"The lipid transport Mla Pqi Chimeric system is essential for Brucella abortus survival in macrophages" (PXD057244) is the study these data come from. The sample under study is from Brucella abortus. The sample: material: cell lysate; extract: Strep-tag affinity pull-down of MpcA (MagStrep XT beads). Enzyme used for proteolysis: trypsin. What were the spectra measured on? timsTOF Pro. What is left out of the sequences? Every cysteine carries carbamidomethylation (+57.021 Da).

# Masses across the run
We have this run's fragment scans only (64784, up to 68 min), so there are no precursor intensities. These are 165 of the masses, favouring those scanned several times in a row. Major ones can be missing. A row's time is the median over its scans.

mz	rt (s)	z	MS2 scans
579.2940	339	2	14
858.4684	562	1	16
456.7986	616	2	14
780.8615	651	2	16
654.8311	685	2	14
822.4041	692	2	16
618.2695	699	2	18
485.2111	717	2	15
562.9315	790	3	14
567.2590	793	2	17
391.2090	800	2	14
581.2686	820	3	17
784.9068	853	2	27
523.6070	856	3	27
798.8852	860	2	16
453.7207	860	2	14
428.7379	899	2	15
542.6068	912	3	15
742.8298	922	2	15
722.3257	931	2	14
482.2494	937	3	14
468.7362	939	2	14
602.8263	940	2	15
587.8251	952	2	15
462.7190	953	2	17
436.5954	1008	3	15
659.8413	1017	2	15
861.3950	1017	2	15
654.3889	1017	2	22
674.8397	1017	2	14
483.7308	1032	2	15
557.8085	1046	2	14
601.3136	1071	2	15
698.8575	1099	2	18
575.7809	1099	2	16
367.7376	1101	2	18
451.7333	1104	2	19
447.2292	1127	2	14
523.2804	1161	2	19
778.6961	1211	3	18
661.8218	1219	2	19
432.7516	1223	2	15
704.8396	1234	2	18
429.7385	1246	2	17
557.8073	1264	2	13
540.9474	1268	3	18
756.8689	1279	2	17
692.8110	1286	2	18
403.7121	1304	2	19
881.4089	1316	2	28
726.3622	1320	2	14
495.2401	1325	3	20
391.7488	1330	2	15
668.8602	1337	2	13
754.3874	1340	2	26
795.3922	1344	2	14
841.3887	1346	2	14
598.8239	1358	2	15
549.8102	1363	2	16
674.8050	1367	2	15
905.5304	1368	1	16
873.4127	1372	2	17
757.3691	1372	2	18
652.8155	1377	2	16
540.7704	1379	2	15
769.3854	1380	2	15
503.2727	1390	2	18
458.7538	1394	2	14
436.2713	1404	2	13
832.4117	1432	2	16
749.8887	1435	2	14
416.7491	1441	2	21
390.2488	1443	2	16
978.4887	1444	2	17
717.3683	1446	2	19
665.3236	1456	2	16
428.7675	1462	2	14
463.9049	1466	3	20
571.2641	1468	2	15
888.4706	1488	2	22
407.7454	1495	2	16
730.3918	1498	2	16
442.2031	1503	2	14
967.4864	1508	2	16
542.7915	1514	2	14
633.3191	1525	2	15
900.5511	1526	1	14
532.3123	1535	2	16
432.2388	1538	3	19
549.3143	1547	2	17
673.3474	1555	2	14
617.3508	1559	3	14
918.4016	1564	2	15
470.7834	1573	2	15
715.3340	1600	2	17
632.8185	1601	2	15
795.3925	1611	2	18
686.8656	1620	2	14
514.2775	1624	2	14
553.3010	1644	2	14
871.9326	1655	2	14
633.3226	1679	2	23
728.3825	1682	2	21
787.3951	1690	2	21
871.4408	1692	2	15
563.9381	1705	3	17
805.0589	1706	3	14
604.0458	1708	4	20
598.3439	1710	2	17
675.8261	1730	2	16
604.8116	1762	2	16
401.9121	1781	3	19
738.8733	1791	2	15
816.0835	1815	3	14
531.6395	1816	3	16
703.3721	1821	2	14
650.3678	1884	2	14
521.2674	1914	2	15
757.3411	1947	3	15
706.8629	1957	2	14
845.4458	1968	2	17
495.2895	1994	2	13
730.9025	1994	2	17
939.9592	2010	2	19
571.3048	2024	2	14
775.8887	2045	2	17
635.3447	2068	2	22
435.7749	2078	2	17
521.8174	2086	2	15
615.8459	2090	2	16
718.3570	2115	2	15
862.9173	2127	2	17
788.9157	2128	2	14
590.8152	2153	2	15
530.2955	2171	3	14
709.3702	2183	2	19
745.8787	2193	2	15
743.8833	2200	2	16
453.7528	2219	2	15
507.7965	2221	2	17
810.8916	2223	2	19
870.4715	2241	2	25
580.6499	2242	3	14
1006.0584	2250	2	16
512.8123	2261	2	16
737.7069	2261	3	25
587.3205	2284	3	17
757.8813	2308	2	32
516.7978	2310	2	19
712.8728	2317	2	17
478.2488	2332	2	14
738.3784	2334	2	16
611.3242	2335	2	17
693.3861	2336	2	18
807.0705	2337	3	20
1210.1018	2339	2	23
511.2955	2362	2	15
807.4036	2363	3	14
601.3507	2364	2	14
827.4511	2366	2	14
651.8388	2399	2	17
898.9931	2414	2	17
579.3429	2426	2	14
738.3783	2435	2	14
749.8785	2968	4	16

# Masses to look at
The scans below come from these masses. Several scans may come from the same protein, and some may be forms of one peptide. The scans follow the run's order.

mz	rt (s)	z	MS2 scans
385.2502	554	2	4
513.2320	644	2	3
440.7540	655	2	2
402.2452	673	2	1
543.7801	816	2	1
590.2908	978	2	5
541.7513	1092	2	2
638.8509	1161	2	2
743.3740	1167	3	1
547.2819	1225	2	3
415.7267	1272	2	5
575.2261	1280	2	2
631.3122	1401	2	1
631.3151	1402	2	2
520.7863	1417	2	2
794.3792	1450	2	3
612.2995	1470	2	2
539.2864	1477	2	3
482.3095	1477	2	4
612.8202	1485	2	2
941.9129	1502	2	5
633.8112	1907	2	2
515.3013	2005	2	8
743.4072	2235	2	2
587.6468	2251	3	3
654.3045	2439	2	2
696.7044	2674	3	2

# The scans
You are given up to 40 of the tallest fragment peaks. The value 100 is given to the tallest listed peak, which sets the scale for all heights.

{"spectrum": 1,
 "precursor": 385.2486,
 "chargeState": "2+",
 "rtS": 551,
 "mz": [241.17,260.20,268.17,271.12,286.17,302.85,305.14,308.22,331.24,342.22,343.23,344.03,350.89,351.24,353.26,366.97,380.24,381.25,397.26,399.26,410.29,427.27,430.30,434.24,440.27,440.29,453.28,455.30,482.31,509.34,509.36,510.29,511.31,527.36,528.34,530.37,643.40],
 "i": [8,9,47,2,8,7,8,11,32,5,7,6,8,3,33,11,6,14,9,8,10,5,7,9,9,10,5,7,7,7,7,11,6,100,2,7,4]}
Proposed peptides:
1) GGKPVALK (prob. 75%)
Source protein: Acetyl-coenzyme A synthetase (acsA, Q57B76), if the peptide is right
Peak identities: y2 at 260.20, internal-PVA at 268.17, y3 at 331.24, internal-PVAL at 381.25, y4 at 430.30, y5 at 527.36

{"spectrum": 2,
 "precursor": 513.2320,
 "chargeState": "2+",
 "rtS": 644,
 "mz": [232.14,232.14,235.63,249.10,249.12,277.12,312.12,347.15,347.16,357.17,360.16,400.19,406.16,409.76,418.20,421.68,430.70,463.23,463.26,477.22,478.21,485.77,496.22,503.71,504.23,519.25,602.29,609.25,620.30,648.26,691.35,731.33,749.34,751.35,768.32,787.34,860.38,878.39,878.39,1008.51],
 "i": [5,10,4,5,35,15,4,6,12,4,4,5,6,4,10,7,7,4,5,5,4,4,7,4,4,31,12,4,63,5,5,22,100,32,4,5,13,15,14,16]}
Proposed peptides: unknown

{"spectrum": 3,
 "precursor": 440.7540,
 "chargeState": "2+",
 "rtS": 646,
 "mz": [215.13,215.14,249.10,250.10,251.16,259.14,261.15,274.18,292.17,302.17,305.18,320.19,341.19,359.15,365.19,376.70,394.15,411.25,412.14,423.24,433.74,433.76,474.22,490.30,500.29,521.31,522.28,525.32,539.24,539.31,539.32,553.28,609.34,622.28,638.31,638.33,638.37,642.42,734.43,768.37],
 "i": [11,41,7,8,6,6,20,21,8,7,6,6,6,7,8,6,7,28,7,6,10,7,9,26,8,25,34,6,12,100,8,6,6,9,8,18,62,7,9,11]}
Proposed peptides:
1) ELVQHVR (prob. 98%)
Source protein: Acetyl-coenzyme A synthetase (acsA, Q57B76)
Peak identities: a2 at 215.14, y2 at 274.18, internal-VQH at 365.19, y3 at 411.25, y4-NH3 at 522.28, y4 at 539.31, y5 at 638.37, y6-NH3 at 734.43

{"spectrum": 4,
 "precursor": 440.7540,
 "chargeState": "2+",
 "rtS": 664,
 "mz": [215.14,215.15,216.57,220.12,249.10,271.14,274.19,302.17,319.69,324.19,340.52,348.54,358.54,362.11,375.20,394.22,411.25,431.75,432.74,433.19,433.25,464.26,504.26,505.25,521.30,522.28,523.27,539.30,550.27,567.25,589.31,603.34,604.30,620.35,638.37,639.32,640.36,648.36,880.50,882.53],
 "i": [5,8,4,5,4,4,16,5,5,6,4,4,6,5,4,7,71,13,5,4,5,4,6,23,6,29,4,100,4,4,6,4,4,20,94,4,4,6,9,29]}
The same precursor as scan 3 and at about the same time. The peaks in common include that scan's y2, y3, y4 and y5.
Proposed peptides:
1) ELVQHVR (prob. 99%)
Source protein: Acetyl-coenzyme A synthetase (acsA, Q57B76)
Peak identities: a2 at 215.14, y2 at 274.19, y5²⁺ at 319.69, b3-H2O at 324.19, y3-NH3 at 394.22, y3 at 411.25, parent-H2O²⁺ at 431.75, internal-VQHV at 464.26, y4-NH3 at 522.28, y4 at 539.30, b5-H2O at 589.31, y5 at 638.37, parent at 880.50

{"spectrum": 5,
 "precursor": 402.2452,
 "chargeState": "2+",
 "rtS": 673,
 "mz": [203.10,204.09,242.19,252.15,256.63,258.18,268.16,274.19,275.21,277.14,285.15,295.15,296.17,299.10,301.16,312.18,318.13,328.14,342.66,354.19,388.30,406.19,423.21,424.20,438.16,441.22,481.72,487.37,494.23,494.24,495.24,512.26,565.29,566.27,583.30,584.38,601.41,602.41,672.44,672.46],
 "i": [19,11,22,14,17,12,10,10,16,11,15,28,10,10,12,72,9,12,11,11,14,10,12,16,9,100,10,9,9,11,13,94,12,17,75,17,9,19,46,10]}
Proposed peptides:
1) MANVLKK (prob. 99%)
Source protein: Acetyl-coenzyme A synthetase (acsA, Q57B76)
Peak identities: y2-NH3 at 258.18, y2 at 275.21, y3 at 388.30, y4 at 487.37, b5-NH3 at 512.26, y5-NH3 at 584.38, y5 at 601.41, y6 at 672.44

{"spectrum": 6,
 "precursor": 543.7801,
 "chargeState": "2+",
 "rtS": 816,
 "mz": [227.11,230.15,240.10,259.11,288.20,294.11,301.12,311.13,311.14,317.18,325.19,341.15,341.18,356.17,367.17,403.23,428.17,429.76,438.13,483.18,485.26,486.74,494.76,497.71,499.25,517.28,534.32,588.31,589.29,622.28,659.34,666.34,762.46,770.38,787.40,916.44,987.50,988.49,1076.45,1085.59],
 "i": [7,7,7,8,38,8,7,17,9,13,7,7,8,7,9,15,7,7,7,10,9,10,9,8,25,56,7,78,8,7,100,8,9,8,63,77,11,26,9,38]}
Proposed peptides: unidentified

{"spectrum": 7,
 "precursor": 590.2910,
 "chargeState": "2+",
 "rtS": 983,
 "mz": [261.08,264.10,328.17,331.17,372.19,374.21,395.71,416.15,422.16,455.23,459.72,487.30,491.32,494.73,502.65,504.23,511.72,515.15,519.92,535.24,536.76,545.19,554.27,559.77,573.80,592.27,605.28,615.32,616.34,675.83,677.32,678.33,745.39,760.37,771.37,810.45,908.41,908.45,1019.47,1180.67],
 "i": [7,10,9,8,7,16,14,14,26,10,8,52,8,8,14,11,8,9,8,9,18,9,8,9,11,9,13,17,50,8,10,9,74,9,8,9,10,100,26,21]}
Proposed peptides: none found

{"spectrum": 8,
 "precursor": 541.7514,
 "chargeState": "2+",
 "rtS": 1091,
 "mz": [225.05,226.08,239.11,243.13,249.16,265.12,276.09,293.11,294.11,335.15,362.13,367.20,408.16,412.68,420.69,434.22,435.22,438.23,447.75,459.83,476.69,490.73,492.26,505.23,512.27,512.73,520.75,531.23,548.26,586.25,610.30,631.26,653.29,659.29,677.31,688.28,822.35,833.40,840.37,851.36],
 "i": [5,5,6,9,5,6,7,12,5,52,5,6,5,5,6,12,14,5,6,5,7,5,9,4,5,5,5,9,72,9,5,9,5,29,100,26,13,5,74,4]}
Proposed peptides:
1) ELYENVCR (prob. 99%)
Source protein: Acetyl-coenzyme A synthetase (acsA, Q57B76)
Peak identities: internal-YE at 293.11, y2 at 335.15, y6²⁺ at 420.69, y3 at 434.22, y4-NH3 at 531.23, y4 at 548.26, b5-H2O at 631.26, y5-H2O at 659.29, y5 at 677.31, y6-H2O at 822.35, y6 at 840.37

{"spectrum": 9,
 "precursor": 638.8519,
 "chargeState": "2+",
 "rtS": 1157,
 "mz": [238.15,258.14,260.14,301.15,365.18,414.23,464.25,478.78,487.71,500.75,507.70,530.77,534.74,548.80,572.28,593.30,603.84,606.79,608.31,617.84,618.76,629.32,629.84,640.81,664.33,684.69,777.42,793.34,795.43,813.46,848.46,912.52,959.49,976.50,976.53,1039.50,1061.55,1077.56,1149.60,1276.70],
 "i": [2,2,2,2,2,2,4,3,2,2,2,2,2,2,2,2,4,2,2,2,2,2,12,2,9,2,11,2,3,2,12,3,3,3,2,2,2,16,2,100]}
Proposed peptides:
1) AKTQALAEVSMK (prob. 99%)
Source protein: Chaperone protein DnaK (dnaK, Q57AD7)
Peak identities: y3 at 365.18, internal-TQAL at 414.23, y4 at 464.25, y10-NH3²⁺ at 530.77, y5 at 593.30, parent-H2O²⁺ at 629.84, y6 at 664.33, y7 at 777.42, b8-H2O at 795.43, b8 at 813.46, y8 at 848.46, b9 at 912.52, y9-NH3 at 959.49, y9 at 976.50, y10 at 1077.56, parent at 1276.70

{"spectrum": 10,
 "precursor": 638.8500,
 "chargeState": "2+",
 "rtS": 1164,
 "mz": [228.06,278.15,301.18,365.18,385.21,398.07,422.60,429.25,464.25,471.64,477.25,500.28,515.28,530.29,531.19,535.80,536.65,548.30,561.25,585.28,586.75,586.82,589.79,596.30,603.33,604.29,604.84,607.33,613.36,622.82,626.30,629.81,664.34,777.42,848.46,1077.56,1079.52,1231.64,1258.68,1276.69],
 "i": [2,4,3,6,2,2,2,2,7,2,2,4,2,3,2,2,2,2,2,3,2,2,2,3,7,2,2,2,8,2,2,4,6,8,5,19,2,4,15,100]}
Same precursor as scan 9 and at about the same time. The peaks in common include scan 9's y3, y4, y6, y7, y8 and y10.
Proposed peptides:
1) AKTQALAEVSMK (prob. 99%)
Source protein: Chaperone protein DnaK (dnaK, Q57AD7)
Peak identities: y2 at 278.15, y3 at 365.18, b4 at 429.25, y4 at 464.25, b5 at 500.28, y10-H2O²⁺ at 530.29, y11²⁺ at 603.33, b6 at 613.36, y6 at 664.34, y7 at 777.42, y8 at 848.46, y10 at 1077.56, parent at 1276.69

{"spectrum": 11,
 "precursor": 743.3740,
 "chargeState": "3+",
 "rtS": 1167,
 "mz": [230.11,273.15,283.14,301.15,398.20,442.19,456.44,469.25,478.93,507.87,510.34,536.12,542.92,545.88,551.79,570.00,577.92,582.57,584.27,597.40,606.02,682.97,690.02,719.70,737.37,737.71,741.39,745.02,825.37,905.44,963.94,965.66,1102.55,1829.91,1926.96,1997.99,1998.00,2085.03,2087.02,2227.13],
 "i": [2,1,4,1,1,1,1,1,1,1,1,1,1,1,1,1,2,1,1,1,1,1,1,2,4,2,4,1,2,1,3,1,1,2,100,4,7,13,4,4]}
Proposed peptides: no confident match

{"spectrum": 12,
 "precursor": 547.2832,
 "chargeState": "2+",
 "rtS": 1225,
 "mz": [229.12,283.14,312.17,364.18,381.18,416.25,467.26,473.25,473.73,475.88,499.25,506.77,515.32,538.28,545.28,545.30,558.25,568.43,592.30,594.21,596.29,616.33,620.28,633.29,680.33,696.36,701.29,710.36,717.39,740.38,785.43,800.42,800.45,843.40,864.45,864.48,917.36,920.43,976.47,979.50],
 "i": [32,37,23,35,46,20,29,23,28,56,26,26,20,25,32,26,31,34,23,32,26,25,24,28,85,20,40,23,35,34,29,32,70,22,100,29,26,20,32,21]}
Proposed peptides:
1) TQALAEVSM[Oxidation]K (prob. 90%)
Source protein: Chaperone protein DnaK (dnaK, Q57AD7)
Peak identities: b3-H2O at 283.14, y3 at 381.18, y4-CH4SO at 416.25, b5-H2O at 467.26, parent-H2O²⁺ at 538.28, b6-H2O at 596.29, y6-CH4SO at 616.33, y6 at 680.33, b7-NH3 at 696.36, b8 at 800.42, y8-CH4SO at 800.45, y8 at 864.45

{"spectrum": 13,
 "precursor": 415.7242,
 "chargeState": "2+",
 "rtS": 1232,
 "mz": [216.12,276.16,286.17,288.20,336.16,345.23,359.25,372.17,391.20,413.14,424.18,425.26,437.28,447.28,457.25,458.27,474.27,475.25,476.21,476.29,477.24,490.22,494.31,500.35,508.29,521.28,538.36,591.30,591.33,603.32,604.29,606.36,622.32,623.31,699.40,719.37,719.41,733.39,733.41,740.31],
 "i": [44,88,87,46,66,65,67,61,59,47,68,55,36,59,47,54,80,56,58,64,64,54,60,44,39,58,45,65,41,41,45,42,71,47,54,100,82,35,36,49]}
Proposed peptides: no peptide assigned

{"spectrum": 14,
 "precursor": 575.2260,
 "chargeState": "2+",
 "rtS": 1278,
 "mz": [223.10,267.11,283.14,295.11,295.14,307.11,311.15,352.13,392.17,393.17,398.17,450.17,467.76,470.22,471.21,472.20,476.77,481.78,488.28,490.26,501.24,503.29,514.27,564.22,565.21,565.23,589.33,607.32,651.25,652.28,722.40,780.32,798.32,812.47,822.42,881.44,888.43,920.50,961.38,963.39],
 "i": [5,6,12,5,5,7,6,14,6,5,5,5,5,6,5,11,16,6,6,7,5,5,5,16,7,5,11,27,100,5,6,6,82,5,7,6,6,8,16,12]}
Proposed peptides:
1) GMYFSGDGCR (prob. 99%)
Source protein: Acetyl-coenzyme A synthetase (acsA, Q57B76)
Peak identities: internal-MY-CO at 267.11, internal-MY at 295.11, b3 at 352.13, y3 at 392.17, internal-YFS at 398.17, y5 at 564.22, y6 at 651.25, y7 at 798.32, y8 at 961.38

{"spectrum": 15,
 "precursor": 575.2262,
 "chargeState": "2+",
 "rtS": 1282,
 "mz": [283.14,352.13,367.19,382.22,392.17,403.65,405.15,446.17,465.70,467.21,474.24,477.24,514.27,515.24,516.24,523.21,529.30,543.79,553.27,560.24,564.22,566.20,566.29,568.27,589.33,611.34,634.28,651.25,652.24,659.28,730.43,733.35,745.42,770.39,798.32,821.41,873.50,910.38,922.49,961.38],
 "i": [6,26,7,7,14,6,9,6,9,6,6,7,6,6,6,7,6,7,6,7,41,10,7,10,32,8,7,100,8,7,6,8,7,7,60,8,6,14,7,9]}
Same precursor as scan 14 and at about the same time. The peaks in common include that scan's b3, y3, y5, y6, y7 and y8.
Proposed peptides:
1) GMYFSGDGCR (prob. 99%)
Source protein: Acetyl-coenzyme A synthetase (acsA, Q57B76)
Peak identities: b3 at 352.13, y3 at 392.17, y5 at 564.22, y6 at 651.25, y7 at 798.32, y8 at 961.38

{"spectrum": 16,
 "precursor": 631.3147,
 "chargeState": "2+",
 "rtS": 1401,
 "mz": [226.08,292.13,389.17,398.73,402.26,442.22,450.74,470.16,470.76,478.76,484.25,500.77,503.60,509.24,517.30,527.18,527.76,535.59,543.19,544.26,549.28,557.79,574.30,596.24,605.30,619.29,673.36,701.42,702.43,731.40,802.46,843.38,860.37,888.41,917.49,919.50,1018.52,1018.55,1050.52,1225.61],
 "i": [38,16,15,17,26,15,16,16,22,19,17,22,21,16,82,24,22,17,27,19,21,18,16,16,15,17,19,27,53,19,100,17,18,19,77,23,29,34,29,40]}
Proposed peptides:
1) ENTDTAIDIAAK (prob. 99%)
Source protein: Acetyl-coenzyme A synthetase (acsA, Q57B76)
Peak identities: b2-H2O at 226.08, internal-TDTA at 389.17, y9-NH3²⁺ at 450.74, y10-H2O²⁺ at 500.77, y5 at 517.30, b5-H2O at 543.19, y11-H2O²⁺ at 557.79, y7 at 701.42, y8 at 802.46, b8 at 860.37, y9 at 917.49, y10 at 1018.55

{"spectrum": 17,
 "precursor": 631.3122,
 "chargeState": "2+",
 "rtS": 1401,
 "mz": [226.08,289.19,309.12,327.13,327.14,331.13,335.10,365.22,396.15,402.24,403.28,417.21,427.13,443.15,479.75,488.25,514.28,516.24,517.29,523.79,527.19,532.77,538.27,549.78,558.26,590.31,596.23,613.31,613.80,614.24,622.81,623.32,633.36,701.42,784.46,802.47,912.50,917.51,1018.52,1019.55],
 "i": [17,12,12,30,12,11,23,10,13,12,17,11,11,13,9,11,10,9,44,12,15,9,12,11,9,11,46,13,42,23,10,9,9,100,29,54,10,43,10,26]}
The same precursor as scan 16 and at about the same time. The peaks in common include scan 16's y5, y7 and y8.
Proposed peptides:
1) ENTDTAIDIAAK (prob. 90%)
Source protein: Acetyl-coenzyme A synthetase (acsA, Q57B76)
Peak identities: b2-H2O at 226.08, y3 at 289.19, b3-H2O at 327.13, internal-NTD at 331.13, b4-NH3 at 443.15, y5 at 517.29, b6-H2O at 614.24, parent-NH3²⁺ at 622.81, y7 at 701.42, y8-H2O at 784.46, y8 at 802.47

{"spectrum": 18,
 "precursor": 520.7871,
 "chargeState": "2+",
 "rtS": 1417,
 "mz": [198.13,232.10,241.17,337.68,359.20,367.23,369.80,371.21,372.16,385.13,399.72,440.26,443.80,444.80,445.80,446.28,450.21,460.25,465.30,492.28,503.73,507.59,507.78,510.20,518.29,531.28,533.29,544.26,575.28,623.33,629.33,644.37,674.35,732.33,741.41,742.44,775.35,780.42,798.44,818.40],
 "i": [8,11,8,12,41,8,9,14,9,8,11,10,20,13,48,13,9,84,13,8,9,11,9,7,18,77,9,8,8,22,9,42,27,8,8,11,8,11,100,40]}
Proposed peptides:
1) EIGPIATPDK (prob. 99%)
Source protein: Acetyl-coenzyme A synthetase (acsA, Q57B76)
Peak identities: y3 at 359.20, y7²⁺ at 371.21, y8²⁺ at 399.72, y4 at 460.25, b5-H2O at 492.28, y5 at 531.28, y6 at 644.37, y7 at 741.41, y8-H2O at 780.42, y8 at 798.44

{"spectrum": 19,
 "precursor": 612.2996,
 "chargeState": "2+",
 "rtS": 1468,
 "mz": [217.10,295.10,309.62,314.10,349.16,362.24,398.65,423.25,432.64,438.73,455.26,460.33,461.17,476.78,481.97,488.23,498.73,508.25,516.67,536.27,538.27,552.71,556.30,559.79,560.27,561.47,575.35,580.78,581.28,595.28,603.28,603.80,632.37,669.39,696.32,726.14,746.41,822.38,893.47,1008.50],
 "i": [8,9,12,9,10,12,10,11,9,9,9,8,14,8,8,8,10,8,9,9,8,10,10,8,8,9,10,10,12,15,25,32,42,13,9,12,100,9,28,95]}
Proposed peptides:
1) NTDFNGDVTIK (prob. 99%)
Source protein: Acetyl-coenzyme A synthetase (acsA, Q57B76)
Peak identities: b3-NH3 at 314.10, y8-NH3²⁺ at 438.73, b4-NH3 at 461.17, y5 at 575.35, y6 at 632.37, y7 at 746.41, y8 at 893.47, y9 at 1008.50

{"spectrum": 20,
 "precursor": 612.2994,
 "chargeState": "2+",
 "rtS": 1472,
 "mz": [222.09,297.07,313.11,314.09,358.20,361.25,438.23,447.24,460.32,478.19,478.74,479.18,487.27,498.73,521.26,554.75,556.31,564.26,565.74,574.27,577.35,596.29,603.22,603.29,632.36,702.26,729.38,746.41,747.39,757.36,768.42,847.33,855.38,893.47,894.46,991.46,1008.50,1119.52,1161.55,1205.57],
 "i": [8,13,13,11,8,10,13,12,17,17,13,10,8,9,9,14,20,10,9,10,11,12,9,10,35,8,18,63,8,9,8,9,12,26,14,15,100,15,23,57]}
The same precursor as scan 19 and at about the same time. Shared peaks include scan 19's y6, y7, y8 and y9.
Proposed peptides:
1) NTDFNGDVTIK (prob. 99%)
Source protein: Acetyl-coenzyme A synthetase (acsA, Q57B76)
Peak identities: b3-H2O at 313.11, b3-NH3 at 314.09, y3 at 361.25, y8-H2O²⁺ at 438.23, y8²⁺ at 447.24, y4 at 460.32, b4 at 478.19, parent-H2O²⁺ at 603.29, y6 at 632.36, y7-NH3 at 729.38, y7 at 746.41, y8 at 893.47, y9-NH3 at 991.46, y9 at 1008.50

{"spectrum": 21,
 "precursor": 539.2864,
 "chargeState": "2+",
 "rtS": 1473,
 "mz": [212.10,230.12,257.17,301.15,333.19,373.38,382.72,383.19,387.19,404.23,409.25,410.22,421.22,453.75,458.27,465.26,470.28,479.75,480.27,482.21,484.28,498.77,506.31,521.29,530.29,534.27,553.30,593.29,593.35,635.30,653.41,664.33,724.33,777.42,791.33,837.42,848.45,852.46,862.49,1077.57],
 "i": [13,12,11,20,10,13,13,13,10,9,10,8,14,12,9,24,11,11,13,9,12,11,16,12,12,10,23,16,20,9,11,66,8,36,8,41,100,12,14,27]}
Compared with scan 10, this peptide measures about 199.13 Da lighter. Shared peaks include scan 10's y6, y7 and y8. Shifted by that mass: that scan's b5 to 301.15 (b3 here).
Proposed peptides:
1) TQALAEVSMK (prob. 90%)
Source protein: Chaperone protein DnaK (dnaK, Q57AD7)
Peak identities: b2-H2O at 212.10, b2 at 230.12, b3 at 301.15, internal-AEVS at 387.19, y9-H2O²⁺ at 479.75, parent-H2O²⁺ at 530.29, y5 at 593.29, y6 at 664.33, y7 at 777.42, y8 at 848.45

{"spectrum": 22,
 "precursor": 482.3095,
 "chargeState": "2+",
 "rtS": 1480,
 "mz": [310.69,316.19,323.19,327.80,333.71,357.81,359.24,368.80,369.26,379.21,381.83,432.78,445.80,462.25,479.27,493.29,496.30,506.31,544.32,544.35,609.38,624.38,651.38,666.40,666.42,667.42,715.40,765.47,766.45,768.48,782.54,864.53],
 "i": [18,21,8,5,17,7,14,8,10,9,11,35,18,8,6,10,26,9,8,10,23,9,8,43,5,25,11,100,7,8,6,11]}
Proposed peptides:
1) VVVGIHALR (prob. 99%)
Source protein: Oligopeptide ABC transporter, permease protein (BruAb2_0686, Q577U1)
Peak identities: y6²⁺ at 333.71, y3 at 359.24, internal-GIHA at 379.21, y8²⁺ at 432.78, y4-NH3 at 479.27, y4 at 496.30, y5 at 609.38, y6 at 666.40, y7 at 765.47, y8 at 864.53

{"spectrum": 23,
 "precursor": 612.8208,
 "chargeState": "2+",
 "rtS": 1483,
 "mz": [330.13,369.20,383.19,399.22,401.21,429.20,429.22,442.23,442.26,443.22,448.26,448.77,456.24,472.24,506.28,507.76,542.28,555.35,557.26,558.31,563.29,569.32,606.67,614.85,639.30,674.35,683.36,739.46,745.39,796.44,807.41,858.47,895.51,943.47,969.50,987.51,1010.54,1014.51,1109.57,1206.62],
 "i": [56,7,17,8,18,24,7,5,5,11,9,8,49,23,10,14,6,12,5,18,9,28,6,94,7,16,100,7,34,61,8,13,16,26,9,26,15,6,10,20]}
Proposed peptides:
1) VDDVLNISGHR (prob. 99%)
Source protein: Acetyl-coenzyme A synthetase (acsA, Q57B76)
Peak identities: b3 at 330.13, y3 at 369.20, a4 at 401.21, b4 at 429.20, internal-DVLN at 442.23, internal-DDVL at 443.22, y8²⁺ at 448.26, y4 at 456.24, b5 at 542.28, y10²⁺ at 563.29, y5 at 569.32, b6-NH3 at 639.30, y6 at 683.36, y7 at 796.44, y8 at 895.51, y9 at 1010.54

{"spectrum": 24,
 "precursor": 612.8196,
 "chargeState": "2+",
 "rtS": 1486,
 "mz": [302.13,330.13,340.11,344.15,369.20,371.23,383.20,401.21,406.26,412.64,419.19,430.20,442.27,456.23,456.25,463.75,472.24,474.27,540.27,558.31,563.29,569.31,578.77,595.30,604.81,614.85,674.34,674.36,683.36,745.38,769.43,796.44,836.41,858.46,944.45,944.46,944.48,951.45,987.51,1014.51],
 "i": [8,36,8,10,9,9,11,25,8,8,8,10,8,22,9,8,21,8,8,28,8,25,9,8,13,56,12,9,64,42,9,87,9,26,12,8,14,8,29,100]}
Same precursor as scan 23 and at about the same time. The peaks in common include that scan's b3, y3, y4, y5, y6, y7 and y10²⁺.
Proposed peptides:
1) VDDVLNISGHR (prob. 99%)
Source protein: Acetyl-coenzyme A synthetase (acsA, Q57B76)
Peak identities: b3 at 330.13, y3 at 369.20, y4 at 456.23, y10²⁺ at 563.29, y5 at 569.31, y6 at 683.36, y7 at 796.44

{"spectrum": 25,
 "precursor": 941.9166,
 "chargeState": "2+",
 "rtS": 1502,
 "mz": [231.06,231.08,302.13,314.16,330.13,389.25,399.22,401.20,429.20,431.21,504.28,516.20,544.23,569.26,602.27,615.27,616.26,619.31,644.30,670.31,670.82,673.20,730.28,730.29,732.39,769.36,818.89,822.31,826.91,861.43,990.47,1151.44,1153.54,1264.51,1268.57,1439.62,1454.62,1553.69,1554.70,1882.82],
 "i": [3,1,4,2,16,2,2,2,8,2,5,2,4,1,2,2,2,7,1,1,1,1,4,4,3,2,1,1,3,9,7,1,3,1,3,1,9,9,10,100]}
Proposed peptides:
1) DDVVDADYEEIDDNKK (prob. 99%)
Source protein: Chaperone protein DnaK (dnaK, Q57AD7)
Peak identities: b2 at 231.06, a3 at 302.13, b3 at 330.13, y3 at 389.25, a4 at 401.20, b4 at 429.20, y4 at 504.28, b5 at 544.23, y5-NH3 at 602.27, b6 at 615.27, y5 at 619.31, y11²⁺ at 670.31, b7 at 730.29, y6 at 732.39, y7 at 861.43, y8 at 990.47, b10 at 1151.44, y9 at 1153.54, b11 at 1264.51, y10 at 1268.57, y12 at 1454.62, y13 at 1553.69, y13 iso1 at 1554.70, parent at 1882.82

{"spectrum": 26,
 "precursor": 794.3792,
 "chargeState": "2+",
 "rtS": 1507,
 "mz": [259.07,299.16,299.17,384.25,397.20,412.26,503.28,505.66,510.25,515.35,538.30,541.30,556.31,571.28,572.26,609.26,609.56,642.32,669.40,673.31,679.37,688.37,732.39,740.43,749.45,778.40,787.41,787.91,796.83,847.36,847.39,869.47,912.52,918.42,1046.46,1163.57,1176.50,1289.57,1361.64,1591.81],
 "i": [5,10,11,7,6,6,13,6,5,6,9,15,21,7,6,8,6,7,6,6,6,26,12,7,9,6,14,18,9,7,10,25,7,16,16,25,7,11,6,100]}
Proposed peptides: no reliable match

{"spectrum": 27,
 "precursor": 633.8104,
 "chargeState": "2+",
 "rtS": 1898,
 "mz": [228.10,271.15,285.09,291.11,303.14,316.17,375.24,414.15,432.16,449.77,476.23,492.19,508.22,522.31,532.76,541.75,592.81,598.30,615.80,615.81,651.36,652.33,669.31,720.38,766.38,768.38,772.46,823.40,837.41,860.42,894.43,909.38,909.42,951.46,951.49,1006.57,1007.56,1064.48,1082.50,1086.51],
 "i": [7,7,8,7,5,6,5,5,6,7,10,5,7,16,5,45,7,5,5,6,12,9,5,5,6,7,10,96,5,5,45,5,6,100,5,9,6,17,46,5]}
Proposed peptides:
1) ALMGAGDEFVTR (prob. 99%)
Source protein: Acetyl-coenzyme A synthetase (acsA, Q57B76)
Peak identities: b3 at 316.17, y3 at 375.24, y9²⁺ at 476.23, y4 at 522.31, y10-H2O²⁺ at 532.76, y10²⁺ at 541.75, y11²⁺ at 598.30, y5 at 651.36, y6 at 766.38, y7 at 823.40, y8 at 894.43, y9 at 951.46, y10-H2O at 1064.48, y10 at 1082.50

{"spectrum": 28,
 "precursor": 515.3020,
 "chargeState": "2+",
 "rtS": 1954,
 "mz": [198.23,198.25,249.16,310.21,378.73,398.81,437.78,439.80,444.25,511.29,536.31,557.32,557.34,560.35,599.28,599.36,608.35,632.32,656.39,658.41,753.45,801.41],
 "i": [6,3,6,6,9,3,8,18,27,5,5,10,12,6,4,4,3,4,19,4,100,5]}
Proposed peptides:
1) LYPVLPEAK (prob. 99%)
Source protein: Acetyl-coenzyme A synthetase (acsA, Q57B76)
Peak identities: a2 at 249.16, internal-PVL at 310.21, y4 at 444.25, internal-PVLPE at 536.31, y5 at 557.32, y6 at 656.39, y7 at 753.45

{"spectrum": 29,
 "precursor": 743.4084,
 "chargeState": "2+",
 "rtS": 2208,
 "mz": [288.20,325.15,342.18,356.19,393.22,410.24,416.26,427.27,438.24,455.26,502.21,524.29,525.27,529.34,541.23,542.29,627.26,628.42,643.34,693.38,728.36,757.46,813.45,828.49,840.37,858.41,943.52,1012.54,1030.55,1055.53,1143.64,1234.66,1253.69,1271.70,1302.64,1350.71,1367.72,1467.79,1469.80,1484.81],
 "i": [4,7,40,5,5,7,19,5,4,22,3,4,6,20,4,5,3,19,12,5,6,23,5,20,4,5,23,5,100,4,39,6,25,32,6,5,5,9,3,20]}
Proposed peptides: none found
Seems to contain ions of: VNQLSDAEVLQIR, charge 2, m/z 742.91; its peaks: y2 at 288.20, b3 at 342.18, y3 at 416.26, b4 at 455.26, y4 at 529.34, b5 at 542.29, y5 at 628.42, b7 at 728.36, y6 at 757.46, y7 at 828.49, y8 at 943.52, y9 at 1030.55, y10 at 1143.64, y11 at 1271.70

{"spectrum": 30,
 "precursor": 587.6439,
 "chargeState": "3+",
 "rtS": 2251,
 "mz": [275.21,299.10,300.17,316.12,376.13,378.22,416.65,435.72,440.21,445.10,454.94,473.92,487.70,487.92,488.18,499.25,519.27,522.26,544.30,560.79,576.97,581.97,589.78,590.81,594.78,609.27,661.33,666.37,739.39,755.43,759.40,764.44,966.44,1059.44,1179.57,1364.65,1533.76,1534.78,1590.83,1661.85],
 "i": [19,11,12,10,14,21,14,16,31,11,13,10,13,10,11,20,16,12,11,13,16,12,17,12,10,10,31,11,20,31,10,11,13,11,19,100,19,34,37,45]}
Proposed peptides:
1) VAIIWEGDNPYIDKK (prob. 90%)
Source protein: Acetyl-coenzyme A synthetase (acsA, Q57B76)
Peak identities: y2 at 275.21, parent-NH3³⁺ at 581.97, y10²⁺ at 589.78, y5 at 666.37, y11 at 1364.65, y13 at 1590.83, y14 at 1661.85

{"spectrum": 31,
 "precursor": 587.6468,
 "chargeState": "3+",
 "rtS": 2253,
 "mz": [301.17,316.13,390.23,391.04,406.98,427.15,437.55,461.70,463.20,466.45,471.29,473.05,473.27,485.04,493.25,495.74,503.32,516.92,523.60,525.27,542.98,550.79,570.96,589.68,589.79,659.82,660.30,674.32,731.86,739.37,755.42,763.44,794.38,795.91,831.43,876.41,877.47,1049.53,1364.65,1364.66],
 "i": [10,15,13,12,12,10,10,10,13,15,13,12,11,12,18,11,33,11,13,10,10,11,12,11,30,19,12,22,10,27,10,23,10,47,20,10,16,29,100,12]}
Proposed peptides:
1) VAIIWEGDNPYIDKK (prob. 99%)
Source protein: Acetyl-coenzyme A synthetase (acsA, Q57B76)
Peak identities: y3 at 390.23, y12³⁺ at 493.25, y4 at 503.32, y9²⁺ at 525.27, y10²⁺ at 589.79, y11-NH3²⁺ at 674.32, y12²⁺ at 739.37, y6 at 763.44, y13²⁺ at 795.91, y14²⁺ at 831.43, y7 at 877.47, y9 at 1049.53, y11 at 1364.65

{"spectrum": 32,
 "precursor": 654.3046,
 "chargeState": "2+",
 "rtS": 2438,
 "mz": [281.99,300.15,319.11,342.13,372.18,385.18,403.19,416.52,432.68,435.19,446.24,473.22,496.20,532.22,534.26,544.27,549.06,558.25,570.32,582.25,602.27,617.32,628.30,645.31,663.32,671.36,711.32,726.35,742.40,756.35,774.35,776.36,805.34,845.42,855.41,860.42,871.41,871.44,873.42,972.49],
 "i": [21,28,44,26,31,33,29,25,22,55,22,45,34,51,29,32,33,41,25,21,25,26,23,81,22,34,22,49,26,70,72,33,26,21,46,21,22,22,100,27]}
Proposed peptides: no peptide assigned

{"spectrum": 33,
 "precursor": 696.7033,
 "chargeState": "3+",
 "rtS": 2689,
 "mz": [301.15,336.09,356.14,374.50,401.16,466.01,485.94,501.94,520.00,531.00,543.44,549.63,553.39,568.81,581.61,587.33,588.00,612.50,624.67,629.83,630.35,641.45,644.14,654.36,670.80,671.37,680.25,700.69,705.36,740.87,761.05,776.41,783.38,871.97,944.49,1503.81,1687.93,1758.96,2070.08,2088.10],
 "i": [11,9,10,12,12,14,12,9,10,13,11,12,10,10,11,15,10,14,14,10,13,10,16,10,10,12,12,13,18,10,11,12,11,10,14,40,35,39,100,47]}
Proposed peptides: not identified

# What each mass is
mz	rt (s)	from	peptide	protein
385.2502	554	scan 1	GGKPVALK (uncertain)	acsA, if the peptide is right
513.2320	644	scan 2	unlabelled	-
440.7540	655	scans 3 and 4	ELVQHVR	acsA
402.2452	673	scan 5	MANVLKK	acsA
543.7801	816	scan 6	unlabelled	-
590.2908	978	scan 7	unlabelled	-
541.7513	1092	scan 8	ELYENVCR	acsA
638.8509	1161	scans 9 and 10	AKTQALAEVSMK	dnaK
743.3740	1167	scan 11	unlabelled	-
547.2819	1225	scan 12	TQALAEVSM[Oxidation]K	dnaK
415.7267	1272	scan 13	unlabelled	-
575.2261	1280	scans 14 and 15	GMYFSGDGCR	acsA
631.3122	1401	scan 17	ENTDTAIDIAAK	acsA
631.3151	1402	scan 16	ENTDTAIDIAAK	acsA
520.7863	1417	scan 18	EIGPIATPDK	acsA
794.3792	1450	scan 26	unlabelled	-
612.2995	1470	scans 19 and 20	NTDFNGDVTIK	acsA
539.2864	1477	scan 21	TQALAEVSMK	dnaK
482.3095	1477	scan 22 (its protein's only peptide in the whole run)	VVVGIHALR	Oligopeptide ABC transporter, permease protein (Q577U1) (rests on one peptide)
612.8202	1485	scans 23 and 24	VDDVLNISGHR	acsA
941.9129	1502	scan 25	DDVVDADYEEIDDNKK	dnaK
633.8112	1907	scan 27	ALMGAGDEFVTR	acsA
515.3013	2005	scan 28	LYPVLPEAK	acsA
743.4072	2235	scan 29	unlabelled	-
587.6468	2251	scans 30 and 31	VAIIWEGDNPYIDKK	acsA
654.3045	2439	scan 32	unlabelled	-
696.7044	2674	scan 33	unlabelled	-

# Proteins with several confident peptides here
- Scans 3, 4, 5, 8, 14, 15, 16, 17, 18, 19, 20, 23, 24, 27, 28, 30 and 31: 11 peptides of Acetyl-coenzyme A synthetase (acsA, Q57B76). These scans cover residues 5-13, 56-66, 91-105, 110-124, 198-209, 363-374, 494-503, 516-526, 580-586 and 588-597 of its 651 residues. Scan 1 may belong here too.
- Scans 9, 10, 12, 21 and 25: 3 peptides of Chaperone protein DnaK (dnaK, Q57AD7). These scans cover residues 581-592 and 620-635 of its 637 residues.